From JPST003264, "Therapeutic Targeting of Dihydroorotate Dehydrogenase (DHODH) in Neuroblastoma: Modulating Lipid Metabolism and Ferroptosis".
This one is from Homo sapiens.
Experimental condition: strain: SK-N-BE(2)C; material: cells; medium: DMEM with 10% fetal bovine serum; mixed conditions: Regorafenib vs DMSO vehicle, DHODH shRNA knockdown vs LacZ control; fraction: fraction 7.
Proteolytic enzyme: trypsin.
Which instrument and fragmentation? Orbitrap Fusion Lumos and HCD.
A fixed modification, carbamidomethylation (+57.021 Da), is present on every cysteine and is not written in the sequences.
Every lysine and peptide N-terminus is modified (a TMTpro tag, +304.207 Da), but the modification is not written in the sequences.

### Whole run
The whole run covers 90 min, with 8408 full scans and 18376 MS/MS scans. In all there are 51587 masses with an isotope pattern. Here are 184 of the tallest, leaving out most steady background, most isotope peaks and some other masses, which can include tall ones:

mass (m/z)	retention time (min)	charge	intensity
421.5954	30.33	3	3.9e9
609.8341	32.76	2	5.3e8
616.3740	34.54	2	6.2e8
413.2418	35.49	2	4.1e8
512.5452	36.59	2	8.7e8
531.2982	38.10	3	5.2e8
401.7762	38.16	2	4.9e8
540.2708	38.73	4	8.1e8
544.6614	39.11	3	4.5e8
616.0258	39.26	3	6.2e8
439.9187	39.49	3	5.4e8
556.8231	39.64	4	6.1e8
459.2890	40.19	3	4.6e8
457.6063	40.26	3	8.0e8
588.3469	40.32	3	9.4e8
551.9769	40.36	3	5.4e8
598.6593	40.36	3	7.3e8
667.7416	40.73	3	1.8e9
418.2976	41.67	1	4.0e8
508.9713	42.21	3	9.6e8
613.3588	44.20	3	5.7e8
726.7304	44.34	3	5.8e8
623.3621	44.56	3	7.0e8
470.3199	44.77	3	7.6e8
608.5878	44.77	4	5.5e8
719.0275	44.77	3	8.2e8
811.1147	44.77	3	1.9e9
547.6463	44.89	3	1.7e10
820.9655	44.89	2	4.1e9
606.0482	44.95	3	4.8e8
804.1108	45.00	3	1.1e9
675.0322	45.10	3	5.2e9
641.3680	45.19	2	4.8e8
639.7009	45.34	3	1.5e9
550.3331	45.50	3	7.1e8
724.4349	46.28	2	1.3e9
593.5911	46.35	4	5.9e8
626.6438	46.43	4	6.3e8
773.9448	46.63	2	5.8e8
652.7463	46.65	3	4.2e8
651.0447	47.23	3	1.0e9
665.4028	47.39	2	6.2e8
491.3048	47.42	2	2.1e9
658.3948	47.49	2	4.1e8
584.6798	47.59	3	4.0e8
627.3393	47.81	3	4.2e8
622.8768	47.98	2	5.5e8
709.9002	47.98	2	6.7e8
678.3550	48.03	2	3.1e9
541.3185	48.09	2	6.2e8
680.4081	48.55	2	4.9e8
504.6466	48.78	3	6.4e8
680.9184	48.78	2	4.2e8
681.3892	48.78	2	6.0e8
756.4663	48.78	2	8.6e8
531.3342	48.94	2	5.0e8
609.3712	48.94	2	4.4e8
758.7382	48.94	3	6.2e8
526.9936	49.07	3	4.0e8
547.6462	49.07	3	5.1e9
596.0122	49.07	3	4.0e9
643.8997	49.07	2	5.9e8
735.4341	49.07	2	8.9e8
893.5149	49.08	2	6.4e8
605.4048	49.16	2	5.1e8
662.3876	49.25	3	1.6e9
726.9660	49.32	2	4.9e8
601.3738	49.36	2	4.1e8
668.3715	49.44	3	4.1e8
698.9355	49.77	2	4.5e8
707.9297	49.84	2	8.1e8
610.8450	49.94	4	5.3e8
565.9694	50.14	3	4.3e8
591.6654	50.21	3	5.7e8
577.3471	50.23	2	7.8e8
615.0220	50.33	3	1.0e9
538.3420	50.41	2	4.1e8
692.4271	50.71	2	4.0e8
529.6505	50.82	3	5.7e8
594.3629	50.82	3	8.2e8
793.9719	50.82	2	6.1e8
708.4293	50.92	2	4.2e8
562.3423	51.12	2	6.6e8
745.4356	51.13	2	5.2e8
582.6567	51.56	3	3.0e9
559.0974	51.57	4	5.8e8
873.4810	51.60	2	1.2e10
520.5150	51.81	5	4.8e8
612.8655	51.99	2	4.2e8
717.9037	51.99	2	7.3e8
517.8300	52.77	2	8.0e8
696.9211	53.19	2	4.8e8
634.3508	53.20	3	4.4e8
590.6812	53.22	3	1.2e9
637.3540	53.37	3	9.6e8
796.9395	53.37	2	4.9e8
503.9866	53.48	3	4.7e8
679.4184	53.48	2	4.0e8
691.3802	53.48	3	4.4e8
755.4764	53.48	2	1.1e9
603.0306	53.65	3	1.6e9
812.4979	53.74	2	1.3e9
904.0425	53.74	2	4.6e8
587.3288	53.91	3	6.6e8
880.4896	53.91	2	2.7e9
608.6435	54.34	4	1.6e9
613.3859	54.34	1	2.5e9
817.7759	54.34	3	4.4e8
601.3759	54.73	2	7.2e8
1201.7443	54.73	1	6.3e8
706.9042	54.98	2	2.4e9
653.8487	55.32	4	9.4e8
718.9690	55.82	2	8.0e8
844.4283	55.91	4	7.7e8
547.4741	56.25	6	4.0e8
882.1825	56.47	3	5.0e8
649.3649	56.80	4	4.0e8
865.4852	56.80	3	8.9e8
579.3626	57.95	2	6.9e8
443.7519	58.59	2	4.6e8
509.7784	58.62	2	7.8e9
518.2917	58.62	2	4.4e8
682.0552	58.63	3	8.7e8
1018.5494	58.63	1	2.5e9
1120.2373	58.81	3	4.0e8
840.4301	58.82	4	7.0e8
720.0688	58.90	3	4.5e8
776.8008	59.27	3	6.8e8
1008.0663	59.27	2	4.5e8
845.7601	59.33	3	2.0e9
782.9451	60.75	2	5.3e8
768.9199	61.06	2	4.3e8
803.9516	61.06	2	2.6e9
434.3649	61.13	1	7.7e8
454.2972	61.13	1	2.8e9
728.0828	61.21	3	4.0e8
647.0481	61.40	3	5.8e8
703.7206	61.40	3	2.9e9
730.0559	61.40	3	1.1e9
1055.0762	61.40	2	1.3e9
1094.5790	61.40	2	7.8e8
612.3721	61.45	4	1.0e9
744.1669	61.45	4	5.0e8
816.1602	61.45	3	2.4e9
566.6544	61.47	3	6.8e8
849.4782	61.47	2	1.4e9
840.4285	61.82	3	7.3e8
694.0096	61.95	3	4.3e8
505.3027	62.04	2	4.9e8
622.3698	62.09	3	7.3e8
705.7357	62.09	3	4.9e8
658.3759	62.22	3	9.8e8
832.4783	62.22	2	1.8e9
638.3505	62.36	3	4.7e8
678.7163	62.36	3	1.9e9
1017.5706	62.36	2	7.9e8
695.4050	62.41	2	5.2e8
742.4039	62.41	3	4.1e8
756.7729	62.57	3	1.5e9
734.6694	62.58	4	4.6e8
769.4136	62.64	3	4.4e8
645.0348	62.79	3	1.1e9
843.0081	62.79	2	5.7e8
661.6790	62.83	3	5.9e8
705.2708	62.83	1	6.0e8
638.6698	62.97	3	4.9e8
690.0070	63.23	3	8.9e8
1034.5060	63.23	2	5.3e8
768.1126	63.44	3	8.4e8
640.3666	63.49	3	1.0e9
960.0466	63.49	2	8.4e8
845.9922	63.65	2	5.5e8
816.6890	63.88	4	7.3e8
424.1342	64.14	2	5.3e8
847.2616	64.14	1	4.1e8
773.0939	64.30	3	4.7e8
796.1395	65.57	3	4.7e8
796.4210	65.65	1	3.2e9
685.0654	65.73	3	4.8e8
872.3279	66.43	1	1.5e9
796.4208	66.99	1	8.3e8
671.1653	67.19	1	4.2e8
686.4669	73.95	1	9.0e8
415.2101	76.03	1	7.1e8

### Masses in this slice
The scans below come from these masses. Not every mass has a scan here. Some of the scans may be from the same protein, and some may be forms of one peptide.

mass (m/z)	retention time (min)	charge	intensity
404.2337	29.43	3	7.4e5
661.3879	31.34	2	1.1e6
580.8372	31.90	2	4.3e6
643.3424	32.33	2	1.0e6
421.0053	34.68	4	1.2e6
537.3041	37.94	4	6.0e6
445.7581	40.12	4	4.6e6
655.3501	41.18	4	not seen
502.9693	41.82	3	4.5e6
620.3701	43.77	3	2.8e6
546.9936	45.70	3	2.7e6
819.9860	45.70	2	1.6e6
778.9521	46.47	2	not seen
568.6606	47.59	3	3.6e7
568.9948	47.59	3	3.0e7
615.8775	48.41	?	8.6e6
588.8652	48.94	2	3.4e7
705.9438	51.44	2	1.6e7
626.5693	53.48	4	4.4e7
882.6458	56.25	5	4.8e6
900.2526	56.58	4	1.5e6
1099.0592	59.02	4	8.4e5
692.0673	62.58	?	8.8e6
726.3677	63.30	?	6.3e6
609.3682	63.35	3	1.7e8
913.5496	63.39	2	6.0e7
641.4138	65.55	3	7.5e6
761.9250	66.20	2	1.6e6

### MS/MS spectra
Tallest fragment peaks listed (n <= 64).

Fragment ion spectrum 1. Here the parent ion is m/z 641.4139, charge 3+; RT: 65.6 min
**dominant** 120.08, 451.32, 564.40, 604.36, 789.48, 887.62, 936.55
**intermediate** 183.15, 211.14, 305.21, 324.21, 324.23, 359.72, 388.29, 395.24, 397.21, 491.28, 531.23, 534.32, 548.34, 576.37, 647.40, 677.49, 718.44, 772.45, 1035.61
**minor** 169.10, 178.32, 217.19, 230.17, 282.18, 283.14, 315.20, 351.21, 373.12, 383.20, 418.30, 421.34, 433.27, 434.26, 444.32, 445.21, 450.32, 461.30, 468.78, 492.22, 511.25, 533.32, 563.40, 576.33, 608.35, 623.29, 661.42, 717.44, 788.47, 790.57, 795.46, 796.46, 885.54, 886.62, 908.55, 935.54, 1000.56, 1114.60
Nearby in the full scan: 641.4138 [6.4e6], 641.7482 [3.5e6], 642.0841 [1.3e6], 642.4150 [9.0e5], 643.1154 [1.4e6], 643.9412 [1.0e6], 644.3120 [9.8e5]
Proposed sequence: QTLAAFVPLLLK (very high)
Source protein: Condensin complex subunit 1 (NCAPD2, Q15021)
Interpreted peaks: y1 (451.32), y2 (564.40), y3 (677.49), y4 (790.57), y5 (887.62), y5(2+) (444.32), b1 (433.27), b2 (534.32), b3 (647.40), b4 (718.44), b5 (789.48), b6 (936.55), b7 (1035.61), b5-NH3 (772.45), a6 (908.55), int PL-CO (183.15), int PL (211.14), int PLL (324.23), immonium F (120.08), tag ion (305.21)

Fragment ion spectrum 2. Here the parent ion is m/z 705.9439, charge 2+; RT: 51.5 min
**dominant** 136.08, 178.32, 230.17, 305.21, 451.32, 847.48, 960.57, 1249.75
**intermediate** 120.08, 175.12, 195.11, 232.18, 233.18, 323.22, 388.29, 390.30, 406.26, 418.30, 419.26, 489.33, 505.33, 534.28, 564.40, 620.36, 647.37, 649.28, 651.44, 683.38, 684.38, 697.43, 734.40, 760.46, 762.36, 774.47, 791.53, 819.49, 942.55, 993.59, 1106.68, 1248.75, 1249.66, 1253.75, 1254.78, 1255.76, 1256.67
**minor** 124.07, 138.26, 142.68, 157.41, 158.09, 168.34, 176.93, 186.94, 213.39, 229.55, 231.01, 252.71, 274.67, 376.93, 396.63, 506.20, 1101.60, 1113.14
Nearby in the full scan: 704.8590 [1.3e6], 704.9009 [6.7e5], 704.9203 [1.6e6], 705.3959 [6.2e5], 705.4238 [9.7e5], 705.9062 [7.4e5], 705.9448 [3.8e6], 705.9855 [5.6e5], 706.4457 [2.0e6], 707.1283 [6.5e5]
Proposed sequence: LSDNILK (high)
Source protein: Nesprin-2 (SYNE2, Q8WXH0)
Interpreted peaks: y1 (451.32), y2 (564.40), y4 (791.53), y6 (993.59), b1 (418.30), b2 (505.33), b3 (620.36), b4 (734.40), b5 (847.48), b6 (960.57), b6-H2O (942.55), a1 (390.30), a5 (819.49), p-NH3(2+) (697.43), tag ion (305.21)

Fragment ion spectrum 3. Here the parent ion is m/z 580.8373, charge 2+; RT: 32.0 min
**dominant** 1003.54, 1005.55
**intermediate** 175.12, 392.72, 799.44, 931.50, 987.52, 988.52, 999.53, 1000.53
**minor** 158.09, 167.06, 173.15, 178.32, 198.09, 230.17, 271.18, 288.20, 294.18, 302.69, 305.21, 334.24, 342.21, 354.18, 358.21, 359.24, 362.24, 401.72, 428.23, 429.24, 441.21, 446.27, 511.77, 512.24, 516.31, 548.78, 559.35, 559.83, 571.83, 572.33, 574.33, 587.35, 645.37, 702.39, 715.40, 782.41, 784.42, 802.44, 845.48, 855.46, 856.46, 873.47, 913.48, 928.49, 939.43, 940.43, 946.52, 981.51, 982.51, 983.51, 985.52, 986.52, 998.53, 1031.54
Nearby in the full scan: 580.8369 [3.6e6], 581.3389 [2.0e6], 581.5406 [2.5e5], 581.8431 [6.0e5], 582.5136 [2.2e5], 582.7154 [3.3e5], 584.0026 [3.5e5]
Proposed sequence: GPGAQSALR (very high)
Source protein: Small ribosomal subunit protein uS11 (RPS14, P62263)
Interpreted peaks: y1 (175.12), y2 (288.20), y3 (359.24), y4 (446.27), y5 (574.33), y6 (645.37), y7 (702.39), y8 (799.44), b1 (362.24), b3 (516.31), b4 (587.35), b5 (715.40), b6 (802.44), b7 (873.47), y1-NH3 (158.09), y2-NH3 (271.18), y3-NH3 (342.21), y4-NH3 (429.24), y8-NH3 (782.41), b6-H2O (784.42), b7-H2O (855.46), a1 (334.24), a4 (559.35), a7 (845.48), p-H2O(2+) (571.83), p-NH3(2+) (572.33), int PGAQ (354.18), int PGAQS (441.21), int PGAQSA (512.24), tag ion (305.21)

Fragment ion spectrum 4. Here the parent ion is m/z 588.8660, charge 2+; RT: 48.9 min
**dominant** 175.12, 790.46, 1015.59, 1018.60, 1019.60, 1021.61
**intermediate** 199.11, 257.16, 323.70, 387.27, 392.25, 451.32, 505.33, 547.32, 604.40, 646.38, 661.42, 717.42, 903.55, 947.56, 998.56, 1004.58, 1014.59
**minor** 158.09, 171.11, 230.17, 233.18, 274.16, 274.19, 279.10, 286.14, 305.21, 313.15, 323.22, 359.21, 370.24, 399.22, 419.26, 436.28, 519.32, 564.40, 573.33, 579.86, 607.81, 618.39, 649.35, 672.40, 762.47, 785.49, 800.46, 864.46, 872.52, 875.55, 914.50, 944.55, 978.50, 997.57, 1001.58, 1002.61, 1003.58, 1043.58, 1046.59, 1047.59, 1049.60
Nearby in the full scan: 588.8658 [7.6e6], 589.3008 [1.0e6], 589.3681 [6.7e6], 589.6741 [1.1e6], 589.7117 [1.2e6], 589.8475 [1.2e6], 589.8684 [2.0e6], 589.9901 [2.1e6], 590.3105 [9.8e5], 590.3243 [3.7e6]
Proposed sequence: SIVGEIVR (very high)
Source protein: Condensin complex subunit 1 (NCAPD2, Q15021)
Interpreted peaks: y1 (175.12), y2 (274.19), y3 (387.27), y5 (573.33), y6 (672.40), y7 (785.49), b1 (392.25), b2 (505.33), b3 (604.40), b4 (661.42), b5 (790.46), b6 (903.55), b7 (1002.61), y1-NH3 (158.09), y2-NH3 (257.16), y3-NH3 (370.24), a5 (762.47), a6 (875.55), p-H2O(2+) (579.86), int VGE (286.14), int IVGE (399.22), tag ion (305.21)

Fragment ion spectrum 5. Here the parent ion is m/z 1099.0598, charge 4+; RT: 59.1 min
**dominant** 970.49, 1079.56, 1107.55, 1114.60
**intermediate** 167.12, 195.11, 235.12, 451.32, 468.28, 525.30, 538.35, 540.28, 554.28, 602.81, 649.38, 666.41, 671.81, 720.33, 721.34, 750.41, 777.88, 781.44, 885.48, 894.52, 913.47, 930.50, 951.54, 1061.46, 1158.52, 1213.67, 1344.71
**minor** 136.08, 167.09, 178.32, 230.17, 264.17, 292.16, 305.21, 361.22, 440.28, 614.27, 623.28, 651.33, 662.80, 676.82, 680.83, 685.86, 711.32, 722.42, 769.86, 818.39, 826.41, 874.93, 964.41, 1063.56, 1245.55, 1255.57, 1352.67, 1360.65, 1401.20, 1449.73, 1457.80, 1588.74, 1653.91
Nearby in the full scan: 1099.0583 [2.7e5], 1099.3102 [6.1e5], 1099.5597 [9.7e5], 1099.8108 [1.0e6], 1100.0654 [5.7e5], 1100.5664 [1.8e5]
Proposed sequence: YGPQYGHPPPPPPPPEYGPHADSPVLMVYGLDQSK (very high)
Source protein: Heterogeneous nuclear ribonucleoprotein L (HNRNPL, P14866)
Interpreted peaks: y1 (451.32), y2 (538.35), y3 (666.41), y4 (781.44), y5 (894.52), y6 (951.54), y7 (1114.60), y8 (1213.67), y9 (1344.71), y10 (1457.80), y12 (1653.91), y22(2+) (1352.67), y23(2+) (1401.20), y24(2+) (1449.73), b1 (468.28), b2 (525.30), b4 (750.41), b5 (913.47), b6 (970.49), b7 (1107.55), b7(2+) (554.28), b8(2+) (602.81), b9(2+) (651.33), y3-NH3 (649.38), a1 (440.28), a4 (722.42), a5 (885.48), a7 (1079.56), int PP-CO (167.12), int PP (195.11), int HP (235.12), int PPP (292.16), immonium Y (136.08), tag ion (305.21)

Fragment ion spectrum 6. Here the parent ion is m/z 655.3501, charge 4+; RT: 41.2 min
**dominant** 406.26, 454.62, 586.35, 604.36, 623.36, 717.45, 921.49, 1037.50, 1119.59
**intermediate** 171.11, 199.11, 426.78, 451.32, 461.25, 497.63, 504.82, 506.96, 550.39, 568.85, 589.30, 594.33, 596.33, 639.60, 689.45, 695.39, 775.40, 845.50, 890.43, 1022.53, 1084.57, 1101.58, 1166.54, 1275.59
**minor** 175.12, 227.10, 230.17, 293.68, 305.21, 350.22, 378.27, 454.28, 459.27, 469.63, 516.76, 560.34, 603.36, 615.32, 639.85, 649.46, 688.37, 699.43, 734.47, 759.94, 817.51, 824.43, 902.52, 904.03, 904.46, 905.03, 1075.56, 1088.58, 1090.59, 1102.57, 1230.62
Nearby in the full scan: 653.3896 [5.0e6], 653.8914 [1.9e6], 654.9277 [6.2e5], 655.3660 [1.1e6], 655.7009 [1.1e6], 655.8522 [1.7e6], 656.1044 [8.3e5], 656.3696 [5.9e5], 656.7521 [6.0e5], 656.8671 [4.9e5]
Proposed sequence: KNGVQAM[+15.9949]VEFDSVQSAQR (high)
Source protein: Heterogeneous nuclear ribonucleoprotein L (HNRNPL, P14866)
Interpreted peaks: y1 (175.12), y4 (461.25), y5 (589.30), y6 (688.37), y7 (775.40), y8 (890.43), y9 (1037.50), y10 (1166.54), tag ion (305.21)

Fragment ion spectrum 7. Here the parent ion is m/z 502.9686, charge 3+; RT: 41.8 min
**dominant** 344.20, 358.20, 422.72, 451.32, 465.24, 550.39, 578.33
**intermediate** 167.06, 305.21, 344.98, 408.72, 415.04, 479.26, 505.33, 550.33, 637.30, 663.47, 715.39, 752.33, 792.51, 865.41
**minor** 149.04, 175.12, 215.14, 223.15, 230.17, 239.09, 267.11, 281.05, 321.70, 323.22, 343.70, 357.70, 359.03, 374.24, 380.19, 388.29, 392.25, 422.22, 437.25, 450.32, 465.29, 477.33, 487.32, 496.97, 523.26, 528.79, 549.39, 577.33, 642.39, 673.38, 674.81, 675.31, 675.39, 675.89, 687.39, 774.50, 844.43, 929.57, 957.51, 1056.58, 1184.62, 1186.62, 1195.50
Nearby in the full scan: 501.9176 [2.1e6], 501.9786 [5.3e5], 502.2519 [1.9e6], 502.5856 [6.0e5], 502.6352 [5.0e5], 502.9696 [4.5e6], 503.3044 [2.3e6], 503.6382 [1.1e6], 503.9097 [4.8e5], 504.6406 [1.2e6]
Proposed sequence: CLHELVK (very high)
Source protein: Chitobiosyldiphosphodolichol beta-mannosyltransferase (ALG1, Q9BT22) (or a close relative)
Interpreted peaks: y1 (451.32), y2 (550.39), y3 (663.47), y4 (792.51), y5 (929.57), y5(2+) (465.29), b1 (465.24), b2 (578.33), b3 (715.39), b3(2+) (358.20), b4 (844.43), b4(2+) (422.72), b5 (957.51), b5(2+) (479.26), b6 (1056.58), b6(2+) (528.79), y4-H2O (774.50), a1 (437.25), a2 (550.33), a3 (687.39), p-H2O(3+) (496.97), int HE (267.11), int LHE (380.19), tag ion (305.21)

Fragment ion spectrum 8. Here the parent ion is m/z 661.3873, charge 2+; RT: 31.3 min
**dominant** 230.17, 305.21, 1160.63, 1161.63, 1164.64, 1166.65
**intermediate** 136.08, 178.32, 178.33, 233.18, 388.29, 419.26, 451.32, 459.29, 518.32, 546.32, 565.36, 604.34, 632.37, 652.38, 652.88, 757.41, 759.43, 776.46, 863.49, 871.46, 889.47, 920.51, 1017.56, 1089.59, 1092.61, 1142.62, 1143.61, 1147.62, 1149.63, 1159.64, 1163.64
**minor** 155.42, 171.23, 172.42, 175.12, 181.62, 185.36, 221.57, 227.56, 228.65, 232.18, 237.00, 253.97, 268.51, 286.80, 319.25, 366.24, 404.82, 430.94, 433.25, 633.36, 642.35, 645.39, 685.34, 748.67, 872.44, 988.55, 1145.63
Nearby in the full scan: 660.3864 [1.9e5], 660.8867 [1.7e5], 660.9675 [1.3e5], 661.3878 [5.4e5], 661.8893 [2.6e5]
Proposed sequence: PGSNPNK (high)
Source protein: Heterogeneous nuclear ribonucleoprotein L (HNRNPL, P14866)
Interpreted peaks: y1 (451.32), y2 (565.36), y4 (776.46), y5 (863.49), y6 (920.51), b2 (459.29), b3 (546.32), b5 (757.41), b6 (871.46), y3-NH3 (645.39), y4-NH3 (759.43), b4-H2O (642.35), a3 (518.32), p-H2O(2+) (652.38), p-NH3(2+) (652.88), tag ion (305.21)

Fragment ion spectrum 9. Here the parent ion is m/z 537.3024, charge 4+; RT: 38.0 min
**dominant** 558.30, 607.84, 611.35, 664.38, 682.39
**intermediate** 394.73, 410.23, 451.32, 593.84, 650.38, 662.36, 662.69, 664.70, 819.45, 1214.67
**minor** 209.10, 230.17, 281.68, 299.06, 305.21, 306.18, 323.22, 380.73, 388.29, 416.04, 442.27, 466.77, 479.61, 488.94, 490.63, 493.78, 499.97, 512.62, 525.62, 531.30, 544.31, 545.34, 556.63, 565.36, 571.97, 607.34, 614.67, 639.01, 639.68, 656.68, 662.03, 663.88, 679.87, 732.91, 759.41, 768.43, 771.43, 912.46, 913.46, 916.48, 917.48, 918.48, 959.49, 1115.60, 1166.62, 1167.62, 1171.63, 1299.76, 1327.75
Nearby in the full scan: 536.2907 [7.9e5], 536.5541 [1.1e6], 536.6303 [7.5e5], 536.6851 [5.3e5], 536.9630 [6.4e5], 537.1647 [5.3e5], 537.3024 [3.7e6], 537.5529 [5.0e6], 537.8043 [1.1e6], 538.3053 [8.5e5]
Proposed sequence: TRPEPTEVLHACK (very high)
Source protein: Nesprin-2 (SYNE2, Q8WXH0)
Interpreted peaks: y1 (451.32), y2 (611.35), y2(2+) (306.18), y3 (682.39), y4 (819.45), y4(2+) (410.23), y5(2+) (466.77), y9(2+) (679.87), b2(2+) (281.68), b4(2+) (394.73), b6(2+) (493.78), b7 (1115.60), b7(2+) (558.30), b8 (1214.67), b8(2+) (607.84), b9 (1327.75), b9(2+) (664.38), b10(2+) (732.91), b10(3+) (488.94), b11(2+) (768.43), b11(3+) (512.62), b2-NH3 (545.34), b4-NH3 (771.43), a9 (1299.76), int HA (209.10), tag ion (305.21)

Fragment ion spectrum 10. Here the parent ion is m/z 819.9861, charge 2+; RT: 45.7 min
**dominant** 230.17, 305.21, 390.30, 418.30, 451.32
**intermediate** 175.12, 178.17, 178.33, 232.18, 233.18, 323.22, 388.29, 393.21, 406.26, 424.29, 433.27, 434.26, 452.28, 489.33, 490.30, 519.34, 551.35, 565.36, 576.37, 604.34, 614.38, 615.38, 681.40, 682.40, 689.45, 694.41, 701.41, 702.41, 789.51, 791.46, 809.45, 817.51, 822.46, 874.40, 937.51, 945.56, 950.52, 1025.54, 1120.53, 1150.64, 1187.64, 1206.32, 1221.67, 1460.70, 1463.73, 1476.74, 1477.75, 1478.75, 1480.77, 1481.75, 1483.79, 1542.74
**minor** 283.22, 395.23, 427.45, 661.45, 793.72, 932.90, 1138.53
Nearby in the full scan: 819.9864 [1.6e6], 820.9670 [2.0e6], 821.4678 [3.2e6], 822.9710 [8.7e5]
Proposed sequence: LASLQQENK (very high)
Source protein: Coiled-coil domain-containing protein 6 (CCDC6, Q16204)
Interpreted peaks: y1 (451.32), y2 (565.36), y3 (694.41), y4 (822.46), y5 (950.52), y7 (1150.64), y8 (1221.67), b1 (418.30), b2 (489.33), b3 (576.37), b4 (689.45), b5 (817.51), b6 (945.56), a1 (390.30), a4 (661.45), a5 (789.51), tag ion (305.21)

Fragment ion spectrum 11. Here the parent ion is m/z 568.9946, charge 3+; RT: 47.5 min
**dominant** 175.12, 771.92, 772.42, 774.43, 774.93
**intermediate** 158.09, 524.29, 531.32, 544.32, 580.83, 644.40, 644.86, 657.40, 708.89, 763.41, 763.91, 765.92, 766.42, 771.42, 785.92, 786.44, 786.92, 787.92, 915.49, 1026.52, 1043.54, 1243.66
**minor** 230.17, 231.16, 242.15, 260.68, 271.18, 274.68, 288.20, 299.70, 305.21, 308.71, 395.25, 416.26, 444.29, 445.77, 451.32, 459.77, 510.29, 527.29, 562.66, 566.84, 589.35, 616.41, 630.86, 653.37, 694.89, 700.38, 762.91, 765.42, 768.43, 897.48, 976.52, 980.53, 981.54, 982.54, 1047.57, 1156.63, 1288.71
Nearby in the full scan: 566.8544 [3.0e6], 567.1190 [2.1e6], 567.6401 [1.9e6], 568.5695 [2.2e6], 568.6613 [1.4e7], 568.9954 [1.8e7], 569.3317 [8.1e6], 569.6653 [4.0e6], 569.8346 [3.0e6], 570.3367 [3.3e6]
Proposed sequence: RSIQEELQQLR isolated at M+1 (very high)
Source protein: Plectin (PLEC, Q15149)
Interpreted peaks: y1 (175.12), y2 (288.20), y3 (416.26), y4 (544.32), y5 (657.40), y6 (786.44), y7 (915.49), y8 (1043.54), y9 (1156.63), y10 (1243.66), b1(2+) (231.16), b2(2+) (274.68), b4(2+) (395.25), b5(2+) (459.77), b6 (1047.57), b6(2+) (524.29), b7(2+) (580.83), b8 (1288.71), b8(2+) (644.86), b9(2+) (708.89), y1-NH3 (158.09), y2-NH3 (271.18), y4-NH3 (527.29), y6-H2O (768.43), y7-H2O (897.48), y8-NH3 (1026.52), b2-NH3 (531.32), b3-NH3 (644.40), b9-NH3(2+) (700.38), p-H2O(3+) (562.66), int IQ (242.15), tag ion (305.21)

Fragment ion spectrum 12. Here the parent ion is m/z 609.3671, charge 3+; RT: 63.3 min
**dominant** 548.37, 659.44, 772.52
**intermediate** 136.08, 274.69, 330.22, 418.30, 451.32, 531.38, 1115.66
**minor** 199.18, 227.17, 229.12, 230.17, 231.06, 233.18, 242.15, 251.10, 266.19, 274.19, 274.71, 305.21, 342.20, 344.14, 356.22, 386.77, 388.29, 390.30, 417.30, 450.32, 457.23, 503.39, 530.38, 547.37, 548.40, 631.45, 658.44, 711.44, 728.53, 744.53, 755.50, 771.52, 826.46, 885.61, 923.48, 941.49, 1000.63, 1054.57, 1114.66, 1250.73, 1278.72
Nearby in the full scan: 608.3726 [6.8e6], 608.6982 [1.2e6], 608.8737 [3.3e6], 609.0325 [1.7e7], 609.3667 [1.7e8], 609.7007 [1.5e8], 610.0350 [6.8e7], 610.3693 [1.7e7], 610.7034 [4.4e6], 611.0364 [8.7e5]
Proposed sequence: IIQLLDDYPK (very high)
Source protein: Putative ribosomal protein uL10-like (RPLP0P6, Q8NHW5) (or a close relative)
Interpreted peaks: y1 (451.32), y2 (548.37), y2(2+) (274.69), y3 (711.44), y3(2+) (356.22), y4 (826.46), y5 (941.49), y6 (1054.57), b1 (418.30), b2 (531.38), b3 (659.44), b4 (772.52), b5 (885.61), b6 (1000.63), b7 (1115.66), b8 (1278.72), y5-H2O (923.48), b4-NH3 (755.50), a1 (390.30), a2 (503.39), a3 (631.45), a4 (744.53), a8 (1250.73), int LL-CO (199.18), int LL (227.17), int LD (229.12), int DD (231.06), int IQ (242.15), int LLD (342.20), int LDD (344.14), int LLDD (457.23), immonium Y (136.08), tag ion (305.21)

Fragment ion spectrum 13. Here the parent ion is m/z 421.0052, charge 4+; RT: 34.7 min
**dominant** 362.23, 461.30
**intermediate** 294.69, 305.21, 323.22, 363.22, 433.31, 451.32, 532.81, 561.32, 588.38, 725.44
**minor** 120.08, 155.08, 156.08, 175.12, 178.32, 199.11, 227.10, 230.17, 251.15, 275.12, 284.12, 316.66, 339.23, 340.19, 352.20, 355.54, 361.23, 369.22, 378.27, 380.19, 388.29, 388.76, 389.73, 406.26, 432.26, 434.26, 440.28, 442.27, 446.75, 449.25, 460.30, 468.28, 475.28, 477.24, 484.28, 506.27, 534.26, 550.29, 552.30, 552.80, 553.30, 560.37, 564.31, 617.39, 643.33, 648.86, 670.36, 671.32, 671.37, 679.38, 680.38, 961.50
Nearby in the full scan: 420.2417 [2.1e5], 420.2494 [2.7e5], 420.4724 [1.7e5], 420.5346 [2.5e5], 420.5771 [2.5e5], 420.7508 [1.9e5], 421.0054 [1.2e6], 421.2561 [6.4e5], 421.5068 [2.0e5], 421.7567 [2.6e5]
Proposed sequence: GVVGPELHHK (very high)
Source protein: Plectin (PLEC, Q15149)
Interpreted peaks: y1 (451.32), y2 (588.38), y2(2+) (294.69), y3 (725.44), y3(2+) (363.22), y5(2+) (484.28), y6(2+) (532.81), y6(3+) (355.54), y7(2+) (561.32), b1 (362.23), b2 (461.30), b3 (560.37), b4 (617.39), y5-H2O(2+) (475.28), a2 (433.31), int GP (155.08), int PE-CO (199.11), int PE (227.10), int LH (251.15), int HH (275.12), int GPE (284.12), int PEL (340.19), int ELH (380.19), int PELH (477.24), tag ion (305.21)

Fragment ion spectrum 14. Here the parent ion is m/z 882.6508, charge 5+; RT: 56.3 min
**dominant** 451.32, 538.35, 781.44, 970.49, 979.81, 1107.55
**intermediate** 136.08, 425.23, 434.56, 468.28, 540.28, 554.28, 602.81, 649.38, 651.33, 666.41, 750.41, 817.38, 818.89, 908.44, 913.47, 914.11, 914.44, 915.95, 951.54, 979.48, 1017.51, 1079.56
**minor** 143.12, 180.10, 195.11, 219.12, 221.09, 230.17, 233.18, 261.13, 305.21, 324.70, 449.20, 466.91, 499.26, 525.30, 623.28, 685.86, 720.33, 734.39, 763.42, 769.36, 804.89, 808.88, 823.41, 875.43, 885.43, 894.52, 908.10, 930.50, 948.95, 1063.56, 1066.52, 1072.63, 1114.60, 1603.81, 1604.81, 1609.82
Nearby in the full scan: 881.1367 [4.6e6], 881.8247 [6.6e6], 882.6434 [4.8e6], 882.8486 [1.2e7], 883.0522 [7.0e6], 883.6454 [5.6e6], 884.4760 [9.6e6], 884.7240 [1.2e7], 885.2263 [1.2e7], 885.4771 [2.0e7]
Relative to scan 5, this peptide measures about 16.01 Da heavier. Recurring here: scan 5's b9(2+), y1, y2, y3, y4, y5, y6 and y7.
Proposed sequence: YGPQYGHPPPPPPPPEYGPHADSPVLM[+15.9949]VYGLDQSK (very high)
Source protein: Heterogeneous nuclear ribonucleoprotein L (HNRNPL, P14866)
Interpreted peaks: y1 (451.32), y2 (538.35), y3 (666.41), y4 (781.44), y5 (894.52), y6 (951.54), y7 (1114.60), b1 (468.28), b2 (525.30), b4 (750.41), b5 (913.47), b6 (970.49), b7 (1107.55), b7(2+) (554.28), b8(2+) (602.81), b9(2+) (651.33), b23(3+) (914.11), b25(3+) (979.48), y3-NH3 (649.38), y3-H2O(2+) (324.70), y4-H2O (763.42), a7 (1079.56), int PP (195.11), int YG (221.09), int LM[+15.9949] (261.13), int YGLD (449.20), immonium Y (136.08), tag ion (305.21), b23(3+) isotope (914.44), b25(3+) isotope (979.81)

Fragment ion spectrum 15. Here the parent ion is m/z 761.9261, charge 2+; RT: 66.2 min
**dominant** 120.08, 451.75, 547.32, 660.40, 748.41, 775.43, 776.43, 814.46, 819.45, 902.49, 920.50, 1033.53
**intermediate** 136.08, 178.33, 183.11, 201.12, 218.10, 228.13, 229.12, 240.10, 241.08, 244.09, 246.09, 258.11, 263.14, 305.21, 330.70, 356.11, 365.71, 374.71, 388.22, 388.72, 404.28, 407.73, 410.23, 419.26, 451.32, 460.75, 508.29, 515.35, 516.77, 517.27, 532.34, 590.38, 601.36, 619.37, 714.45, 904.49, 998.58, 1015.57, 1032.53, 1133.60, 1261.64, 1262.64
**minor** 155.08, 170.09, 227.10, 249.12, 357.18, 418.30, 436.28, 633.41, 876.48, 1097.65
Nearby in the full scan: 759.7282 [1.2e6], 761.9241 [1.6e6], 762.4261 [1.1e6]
Proposed sequence: VGASEATLLNML (very high)
Source protein: Putative ribosomal protein uL10-like (RPLP0P6, Q8NHW5) (or a close relative)
Interpreted peaks: y2 (263.14), y8 (904.49), b1 (404.28), b3 (532.34), b4 (619.37), b5 (748.41), b6 (819.45), b7 (920.50), b4-H2O (601.36), b7-H2O (902.49), b8-H2O (1015.57), tag ion (305.21)

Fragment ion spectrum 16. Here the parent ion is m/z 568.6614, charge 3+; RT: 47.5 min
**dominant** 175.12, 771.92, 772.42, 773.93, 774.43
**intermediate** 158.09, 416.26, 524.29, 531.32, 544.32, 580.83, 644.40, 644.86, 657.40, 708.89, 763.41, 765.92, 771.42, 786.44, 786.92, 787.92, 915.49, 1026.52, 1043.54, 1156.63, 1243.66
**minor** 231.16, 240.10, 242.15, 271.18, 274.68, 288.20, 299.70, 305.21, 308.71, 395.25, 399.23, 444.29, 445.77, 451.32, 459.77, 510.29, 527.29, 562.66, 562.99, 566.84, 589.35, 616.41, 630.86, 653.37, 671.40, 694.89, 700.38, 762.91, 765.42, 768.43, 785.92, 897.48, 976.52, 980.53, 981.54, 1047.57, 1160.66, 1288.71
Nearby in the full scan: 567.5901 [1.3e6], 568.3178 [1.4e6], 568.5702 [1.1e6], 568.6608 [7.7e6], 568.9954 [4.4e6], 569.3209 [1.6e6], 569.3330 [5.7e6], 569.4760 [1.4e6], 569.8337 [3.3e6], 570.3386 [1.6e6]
Proposed sequence: RSIQEELQQLR (very high)
Source protein: Plectin (PLEC, Q15149)
Interpreted peaks: y1 (175.12), y2 (288.20), y3 (416.26), y4 (544.32), y5 (657.40), y6 (786.44), y7 (915.49), y8 (1043.54), y9 (1156.63), y10 (1243.66), b1(2+) (231.16), b2(2+) (274.68), b4(2+) (395.25), b5(2+) (459.77), b6 (1047.57), b6(2+) (524.29), b7 (1160.66), b7(2+) (580.83), b8 (1288.71), b8(2+) (644.86), b9(2+) (708.89), y1-NH3 (158.09), y2-NH3 (271.18), y3-NH3 (399.23), y4-NH3 (527.29), y6-H2O (768.43), y7-H2O (897.48), y8-NH3 (1026.52), b2-NH3 (531.32), b3-NH3 (644.40), b9-NH3(2+) (700.38), p-H2O(3+) (562.66), p-NH3(3+) (562.99), int IQ (242.15), tag ion (305.21)

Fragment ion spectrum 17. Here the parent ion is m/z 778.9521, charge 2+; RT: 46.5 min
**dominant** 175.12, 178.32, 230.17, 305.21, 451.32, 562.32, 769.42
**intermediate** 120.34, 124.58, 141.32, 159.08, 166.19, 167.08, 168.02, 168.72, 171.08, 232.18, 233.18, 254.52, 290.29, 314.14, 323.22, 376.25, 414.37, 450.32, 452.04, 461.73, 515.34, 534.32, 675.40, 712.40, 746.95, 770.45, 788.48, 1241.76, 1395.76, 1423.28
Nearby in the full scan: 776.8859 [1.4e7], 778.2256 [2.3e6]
Proposed sequence: AGELIGTCK (very high)
Source protein: Denticleless protein homolog (DTL, Q9NZJ0)
Interpreted peaks: y1 (451.32), y3 (712.40), y4 (769.42), b1 (376.25), b3 (562.32), b4 (675.40), b5 (788.48), a3 (534.32), tag ion (305.21)

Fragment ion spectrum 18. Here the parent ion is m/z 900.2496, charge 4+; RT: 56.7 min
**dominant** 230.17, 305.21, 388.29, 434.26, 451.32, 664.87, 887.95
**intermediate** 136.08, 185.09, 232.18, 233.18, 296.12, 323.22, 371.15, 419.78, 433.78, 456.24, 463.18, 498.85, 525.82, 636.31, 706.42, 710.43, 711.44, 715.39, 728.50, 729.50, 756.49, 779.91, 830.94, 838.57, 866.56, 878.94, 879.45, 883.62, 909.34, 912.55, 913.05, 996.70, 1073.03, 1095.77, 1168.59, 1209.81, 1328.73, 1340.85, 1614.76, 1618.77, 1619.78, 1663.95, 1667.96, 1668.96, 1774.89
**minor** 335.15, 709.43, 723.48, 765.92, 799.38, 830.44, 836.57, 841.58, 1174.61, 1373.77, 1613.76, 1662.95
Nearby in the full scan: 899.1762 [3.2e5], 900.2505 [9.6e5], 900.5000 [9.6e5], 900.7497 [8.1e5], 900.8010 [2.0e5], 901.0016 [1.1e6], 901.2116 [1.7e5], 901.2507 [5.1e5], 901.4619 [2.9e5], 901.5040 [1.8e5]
Proposed sequence: EKPSYDTETDPSEGLMNVLKK (very high)
Source protein: Calcyclin-binding protein (CACYBP, Q9HB71)
Interpreted peaks: y1 (451.32), y2 (883.62), y3 (996.70), y3(2+) (498.85), y4 (1095.77), y5 (1209.81), y6 (1340.85), y11(2+) (912.55), b1 (434.26), b2 (866.56), b2(2+) (433.78), b4(2+) (525.82), b6 (1328.73), b6(2+) (664.87), b7(2+) (715.39), b8(2+) (779.91), b9(2+) (830.44), b10 (1774.89), b10(2+) (887.95), b14(2+) (1073.03), b10-H2O(2+) (878.94), a2 (838.57), int PS (185.09), int PSEG (371.15), int PSYD (463.18), immonium Y (136.08), tag ion (305.21), b9(2+) isotope (830.94), b10-H2O(2+) isotope (879.45), y11(2+) isotope (913.05)

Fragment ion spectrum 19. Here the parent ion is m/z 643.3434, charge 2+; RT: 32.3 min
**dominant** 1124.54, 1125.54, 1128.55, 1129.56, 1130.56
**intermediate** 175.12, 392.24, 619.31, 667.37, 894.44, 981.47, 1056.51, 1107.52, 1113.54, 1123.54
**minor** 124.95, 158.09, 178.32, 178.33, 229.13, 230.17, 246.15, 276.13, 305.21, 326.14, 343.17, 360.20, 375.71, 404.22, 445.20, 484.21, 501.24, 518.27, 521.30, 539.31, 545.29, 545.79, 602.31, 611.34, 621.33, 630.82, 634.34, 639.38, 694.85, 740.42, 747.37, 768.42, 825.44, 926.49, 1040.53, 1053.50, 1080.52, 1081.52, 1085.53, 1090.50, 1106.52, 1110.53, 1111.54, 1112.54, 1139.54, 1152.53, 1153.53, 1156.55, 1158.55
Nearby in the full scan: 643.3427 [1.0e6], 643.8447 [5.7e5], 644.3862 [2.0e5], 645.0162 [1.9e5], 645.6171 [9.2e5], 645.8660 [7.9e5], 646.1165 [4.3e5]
Proposed sequence: SFQTGTNAR (very high)
Source protein: Protein transport protein Sec24A (SEC24A, O95486)
Interpreted peaks: y1 (175.12), y2 (246.15), y3 (360.20), y5 (518.27), y6 (619.31), y7 (747.37), y8 (894.44), b1 (392.24), b2 (539.31), b3 (667.37), b4 (768.42), b5 (825.44), b6 (926.49), b7 (1040.53), y1-NH3 (158.09), y2-NH3 (229.13), y3-NH3 (343.17), y5-NH3 (501.24), b2-H2O (521.30), a3 (639.38), a4 (740.42), p-H2O(2+) (634.34), tag ion (305.21)

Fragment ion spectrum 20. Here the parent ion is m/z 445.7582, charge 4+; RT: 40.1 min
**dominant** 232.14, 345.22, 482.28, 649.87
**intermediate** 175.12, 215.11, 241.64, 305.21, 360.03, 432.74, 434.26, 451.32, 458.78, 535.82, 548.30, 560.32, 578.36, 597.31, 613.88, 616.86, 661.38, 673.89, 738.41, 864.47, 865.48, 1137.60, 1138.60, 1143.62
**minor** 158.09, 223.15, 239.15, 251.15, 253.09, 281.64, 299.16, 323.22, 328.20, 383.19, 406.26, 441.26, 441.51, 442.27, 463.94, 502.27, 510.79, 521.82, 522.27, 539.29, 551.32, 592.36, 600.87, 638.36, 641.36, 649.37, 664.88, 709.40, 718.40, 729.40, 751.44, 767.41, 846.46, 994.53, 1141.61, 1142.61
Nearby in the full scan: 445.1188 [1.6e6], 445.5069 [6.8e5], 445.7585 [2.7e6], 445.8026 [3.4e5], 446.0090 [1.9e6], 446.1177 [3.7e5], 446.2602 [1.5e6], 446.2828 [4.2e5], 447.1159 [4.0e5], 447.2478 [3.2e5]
Proposed sequence: ENLVRPGIDHLGR (very high)
Source protein: SR-related and CTD-associated factor 8 (SCAF8, Q9UPN6)
Interpreted peaks: y1 (175.12), y2 (232.14), y3 (345.22), y4 (482.28), y4(2+) (241.64), y5 (597.31), y5(2+) (299.16), y7 (767.41), y8 (864.47), y8(2+) (432.74), y9(2+) (510.79), y10(2+) (560.32), y11(2+) (616.86), y12(2+) (673.89), b1 (434.26), b2 (548.30), b3 (661.38), b5(2+) (458.78), b7(2+) (535.82), b8(2+) (592.36), b9(2+) (649.87), b10(2+) (718.40), y1-NH3 (158.09), y2-NH3 (215.11), y3-NH3 (328.20), y8-H2O (846.46), y9-NH3(2+) (502.27), y10-H2O(2+) (551.32), y12-H2O(2+) (664.88), b9-NH3(2+) (641.36), b10-H2O(2+) (709.40), a1 (406.26), p-H2O(4+) (441.26), p-NH3(4+) (441.51), int HL-CO (223.15), int HL (251.15), int DH (253.09), int PGID (383.19), tag ion (305.21)

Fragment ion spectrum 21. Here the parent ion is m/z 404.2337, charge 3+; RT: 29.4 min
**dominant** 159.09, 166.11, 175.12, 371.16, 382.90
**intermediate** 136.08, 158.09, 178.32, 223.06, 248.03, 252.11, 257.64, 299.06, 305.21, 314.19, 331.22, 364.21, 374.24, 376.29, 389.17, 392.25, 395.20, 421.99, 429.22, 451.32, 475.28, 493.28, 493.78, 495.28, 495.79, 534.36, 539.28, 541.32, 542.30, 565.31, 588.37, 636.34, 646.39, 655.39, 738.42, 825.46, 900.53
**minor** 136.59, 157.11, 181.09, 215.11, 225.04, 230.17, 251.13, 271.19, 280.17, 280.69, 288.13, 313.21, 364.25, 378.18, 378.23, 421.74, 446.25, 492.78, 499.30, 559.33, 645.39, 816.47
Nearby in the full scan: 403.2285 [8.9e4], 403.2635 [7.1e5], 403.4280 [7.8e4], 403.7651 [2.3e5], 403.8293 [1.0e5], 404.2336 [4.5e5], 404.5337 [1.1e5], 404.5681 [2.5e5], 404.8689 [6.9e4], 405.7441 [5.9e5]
Proposed sequence: SM[+15.9949]IIDRR (very high)
Source protein: Plectin (PLEC, Q15149)
Interpreted peaks: y1 (175.12), y2 (331.22), y2(2+) (166.11), y3 (446.25), y4 (559.33), y4(2+) (280.17), b1 (392.25), b2 (539.28), y1-H2O (157.11), y1-NH3 (158.09), y2-H2O (313.21), y2-NH3 (314.19), y3-NH3 (429.22), y3-NH3(2+) (215.11), y4-H2O (541.32), y4-NH3 (542.30), y5-NH3 (655.39), b2-CH4SO (475.28), b3-CH4SO (588.37), b5-CH4SO (816.47), a1 (364.25), p-CH4SO(3+) (382.90), tag ion (305.21)

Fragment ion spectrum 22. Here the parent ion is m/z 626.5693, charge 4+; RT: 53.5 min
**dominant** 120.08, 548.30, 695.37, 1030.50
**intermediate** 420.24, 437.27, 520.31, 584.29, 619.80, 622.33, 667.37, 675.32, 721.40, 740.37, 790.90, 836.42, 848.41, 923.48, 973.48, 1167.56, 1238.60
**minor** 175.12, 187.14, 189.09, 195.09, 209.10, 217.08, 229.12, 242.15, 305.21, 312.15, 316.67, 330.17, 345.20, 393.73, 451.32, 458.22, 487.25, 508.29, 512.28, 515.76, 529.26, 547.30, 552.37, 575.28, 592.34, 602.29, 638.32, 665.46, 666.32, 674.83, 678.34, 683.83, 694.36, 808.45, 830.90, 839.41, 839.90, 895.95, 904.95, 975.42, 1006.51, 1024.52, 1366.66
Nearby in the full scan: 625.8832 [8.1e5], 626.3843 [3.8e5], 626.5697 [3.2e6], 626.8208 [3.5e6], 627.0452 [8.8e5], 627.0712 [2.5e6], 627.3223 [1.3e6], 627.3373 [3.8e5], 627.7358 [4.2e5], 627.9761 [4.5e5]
Proposed sequence: DQFLDTLQAHGHDVNSFVR (very high)
Source protein: Condensin complex subunit 1 (NCAPD2, Q15021)
Interpreted peaks: y1 (175.12), y4 (508.29), y5 (622.33), y6 (721.40), y7 (836.42), y8 (973.48), y8(2+) (487.25), y9 (1030.50), y9(2+) (515.76), y10 (1167.56), y10(2+) (584.29), y11 (1238.60), y11(2+) (619.80), y12 (1366.66), y12(2+) (683.83), y13(2+) (740.37), y14(2+) (790.90), y15(2+) (848.41), y16(2+) (904.95), b1 (420.24), b2 (548.30), b3 (695.37), b4 (808.45), b5 (923.48), b6 (1024.52), y10-H2O(2+) (575.28), y12-H2O(2+) (674.83), y12-NH3(2+) (675.32), y15-H2O(2+) (839.41), y15-NH3(2+) (839.90), y16-H2O(2+) (895.95), b3-NH3 (678.34), b6-H2O (1006.51), a2 (520.31), a3 (667.37), int DT-CO (189.09), int HG (195.09), int AH (209.10), int DT (217.08), int LD (229.12), int LQ (242.15), int LDT-H2O (312.15), int LDT (330.17), int DTLQ (458.22), immonium F (120.08), tag ion (305.21)

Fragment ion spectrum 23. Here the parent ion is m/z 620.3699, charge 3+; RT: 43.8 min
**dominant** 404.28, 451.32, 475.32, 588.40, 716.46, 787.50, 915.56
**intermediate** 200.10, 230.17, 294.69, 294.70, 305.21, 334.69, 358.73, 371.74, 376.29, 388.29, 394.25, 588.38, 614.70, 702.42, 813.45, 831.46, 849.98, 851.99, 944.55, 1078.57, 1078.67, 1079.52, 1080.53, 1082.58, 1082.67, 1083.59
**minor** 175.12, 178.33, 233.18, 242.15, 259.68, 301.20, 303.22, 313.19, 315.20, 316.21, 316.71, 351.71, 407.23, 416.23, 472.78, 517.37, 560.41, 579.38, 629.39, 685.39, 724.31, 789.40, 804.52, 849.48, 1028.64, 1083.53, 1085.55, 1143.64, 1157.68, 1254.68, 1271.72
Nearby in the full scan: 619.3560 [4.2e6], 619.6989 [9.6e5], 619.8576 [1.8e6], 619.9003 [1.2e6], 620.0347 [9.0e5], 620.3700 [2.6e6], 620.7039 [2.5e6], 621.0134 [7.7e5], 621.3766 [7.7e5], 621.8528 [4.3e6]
Proposed sequence: VALQAQIENHK (very high)
Source protein: Nesprin-2 (SYNE2, Q8WXH0)
Interpreted peaks: y1 (451.32), y2 (588.38), y2(2+) (294.69), y3 (702.42), y3(2+) (351.71), y4 (831.46), y4(2+) (416.23), y5 (944.55), y5(2+) (472.78), y7 (1143.64), b1 (404.28), b2 (475.32), b3 (588.40), b4 (716.46), b5 (787.50), b6 (915.56), b7 (1028.64), b8 (1157.68), b9 (1271.72), y3-NH3 (685.39), y4-H2O (813.45), y4-H2O(2+) (407.23), a1 (376.29), a3 (560.41), p-NH3(3+) (614.70), int QA (200.10), int LQ (242.15), int ALQ (313.19), tag ion (305.21)

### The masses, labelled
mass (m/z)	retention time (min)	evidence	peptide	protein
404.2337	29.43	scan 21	SM[+15.9949]IIDRR	PLEC
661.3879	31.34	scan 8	PGSNPNK	HNRNPL
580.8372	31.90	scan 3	GPGAQSALR	RPS14
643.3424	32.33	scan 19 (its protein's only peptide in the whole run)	SFQTGTNAR	SEC24A (rests on one peptide)
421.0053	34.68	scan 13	GVVGPELHHK	PLEC
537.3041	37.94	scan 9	TRPEPTEVLHACK	SYNE2
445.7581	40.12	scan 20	ENLVRPGIDHLGR	SCAF8
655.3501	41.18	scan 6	KNGVQAM[+15.9949]VEFDSVQSAQR	HNRNPL
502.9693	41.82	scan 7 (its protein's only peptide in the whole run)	CLHELVK	ALG1 (or a close relative) (rests on one peptide)
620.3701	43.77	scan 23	VALQAQIENHK	SYNE2
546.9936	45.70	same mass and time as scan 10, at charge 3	LASLQQENK	CCDC6
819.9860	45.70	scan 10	LASLQQENK	CCDC6
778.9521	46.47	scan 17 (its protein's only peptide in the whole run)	AGELIGTCK	DTL (rests on one peptide)
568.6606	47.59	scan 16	RSIQEELQQLR	PLEC
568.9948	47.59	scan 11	RSIQEELQQLR isolated at M+1	PLEC
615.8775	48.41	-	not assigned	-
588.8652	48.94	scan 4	SIVGEIVR	NCAPD2
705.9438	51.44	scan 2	LSDNILK	SYNE2
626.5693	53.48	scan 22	DQFLDTLQAHGHDVNSFVR	NCAPD2
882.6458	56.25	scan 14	YGPQYGHPPPPPPPPEYGPHADSPVLM[+15.9949]VYGLDQSK	HNRNPL
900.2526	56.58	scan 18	EKPSYDTETDPSEGLMNVLKK	CACYBP
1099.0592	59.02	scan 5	YGPQYGHPPPPPPPPEYGPHADSPVLMVYGLDQSK	HNRNPL
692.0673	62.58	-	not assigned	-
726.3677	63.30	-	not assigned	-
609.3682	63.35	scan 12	IIQLLDDYPK	RPLP0P6 (or a close relative)
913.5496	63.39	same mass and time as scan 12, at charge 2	IIQLLDDYPK	RPLP0P6 (or a close relative)
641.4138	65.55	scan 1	QTLAAFVPLLLK	NCAPD2
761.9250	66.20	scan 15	VGASEATLLNML	RPLP0P6 (or a close relative)

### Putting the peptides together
- Scans 1, 4 and 22: 3 peptides of Condensin complex subunit 1 (NCAPD2, Q15021). These scans cover residues 273-280, 363-381 and 1009-1020 of its 1401 residues.
- Scans 2, 9 and 23: 3 peptides of Nesprin-2 (SYNE2, Q8WXH0). These scans cover residues 949-955, 4230-4242 and 4770-4780 of its 6885 residues.
- Scans 5, 6, 8 and 14: 3 peptides of Heterogeneous nuclear ribonucleoprotein L (HNRNPL, P14866). These scans cover residues 229-246, 296-302 and 359-393 of its 589 residues.
- Scans 11, 13, 16 and 21: 3 peptides of Plectin (PLEC, Q15149). These scans cover residues 1553-1563, 2894-2903 and 4329-4335 of its 4684 residues.
- Scans 12 and 15: 2 peptides of Putative ribosomal protein uL10-like (RPLP0P6, Q8NHW5). These scans cover residues 17-26 and 167-178 of its 317 residues. Each could also come from a close relative.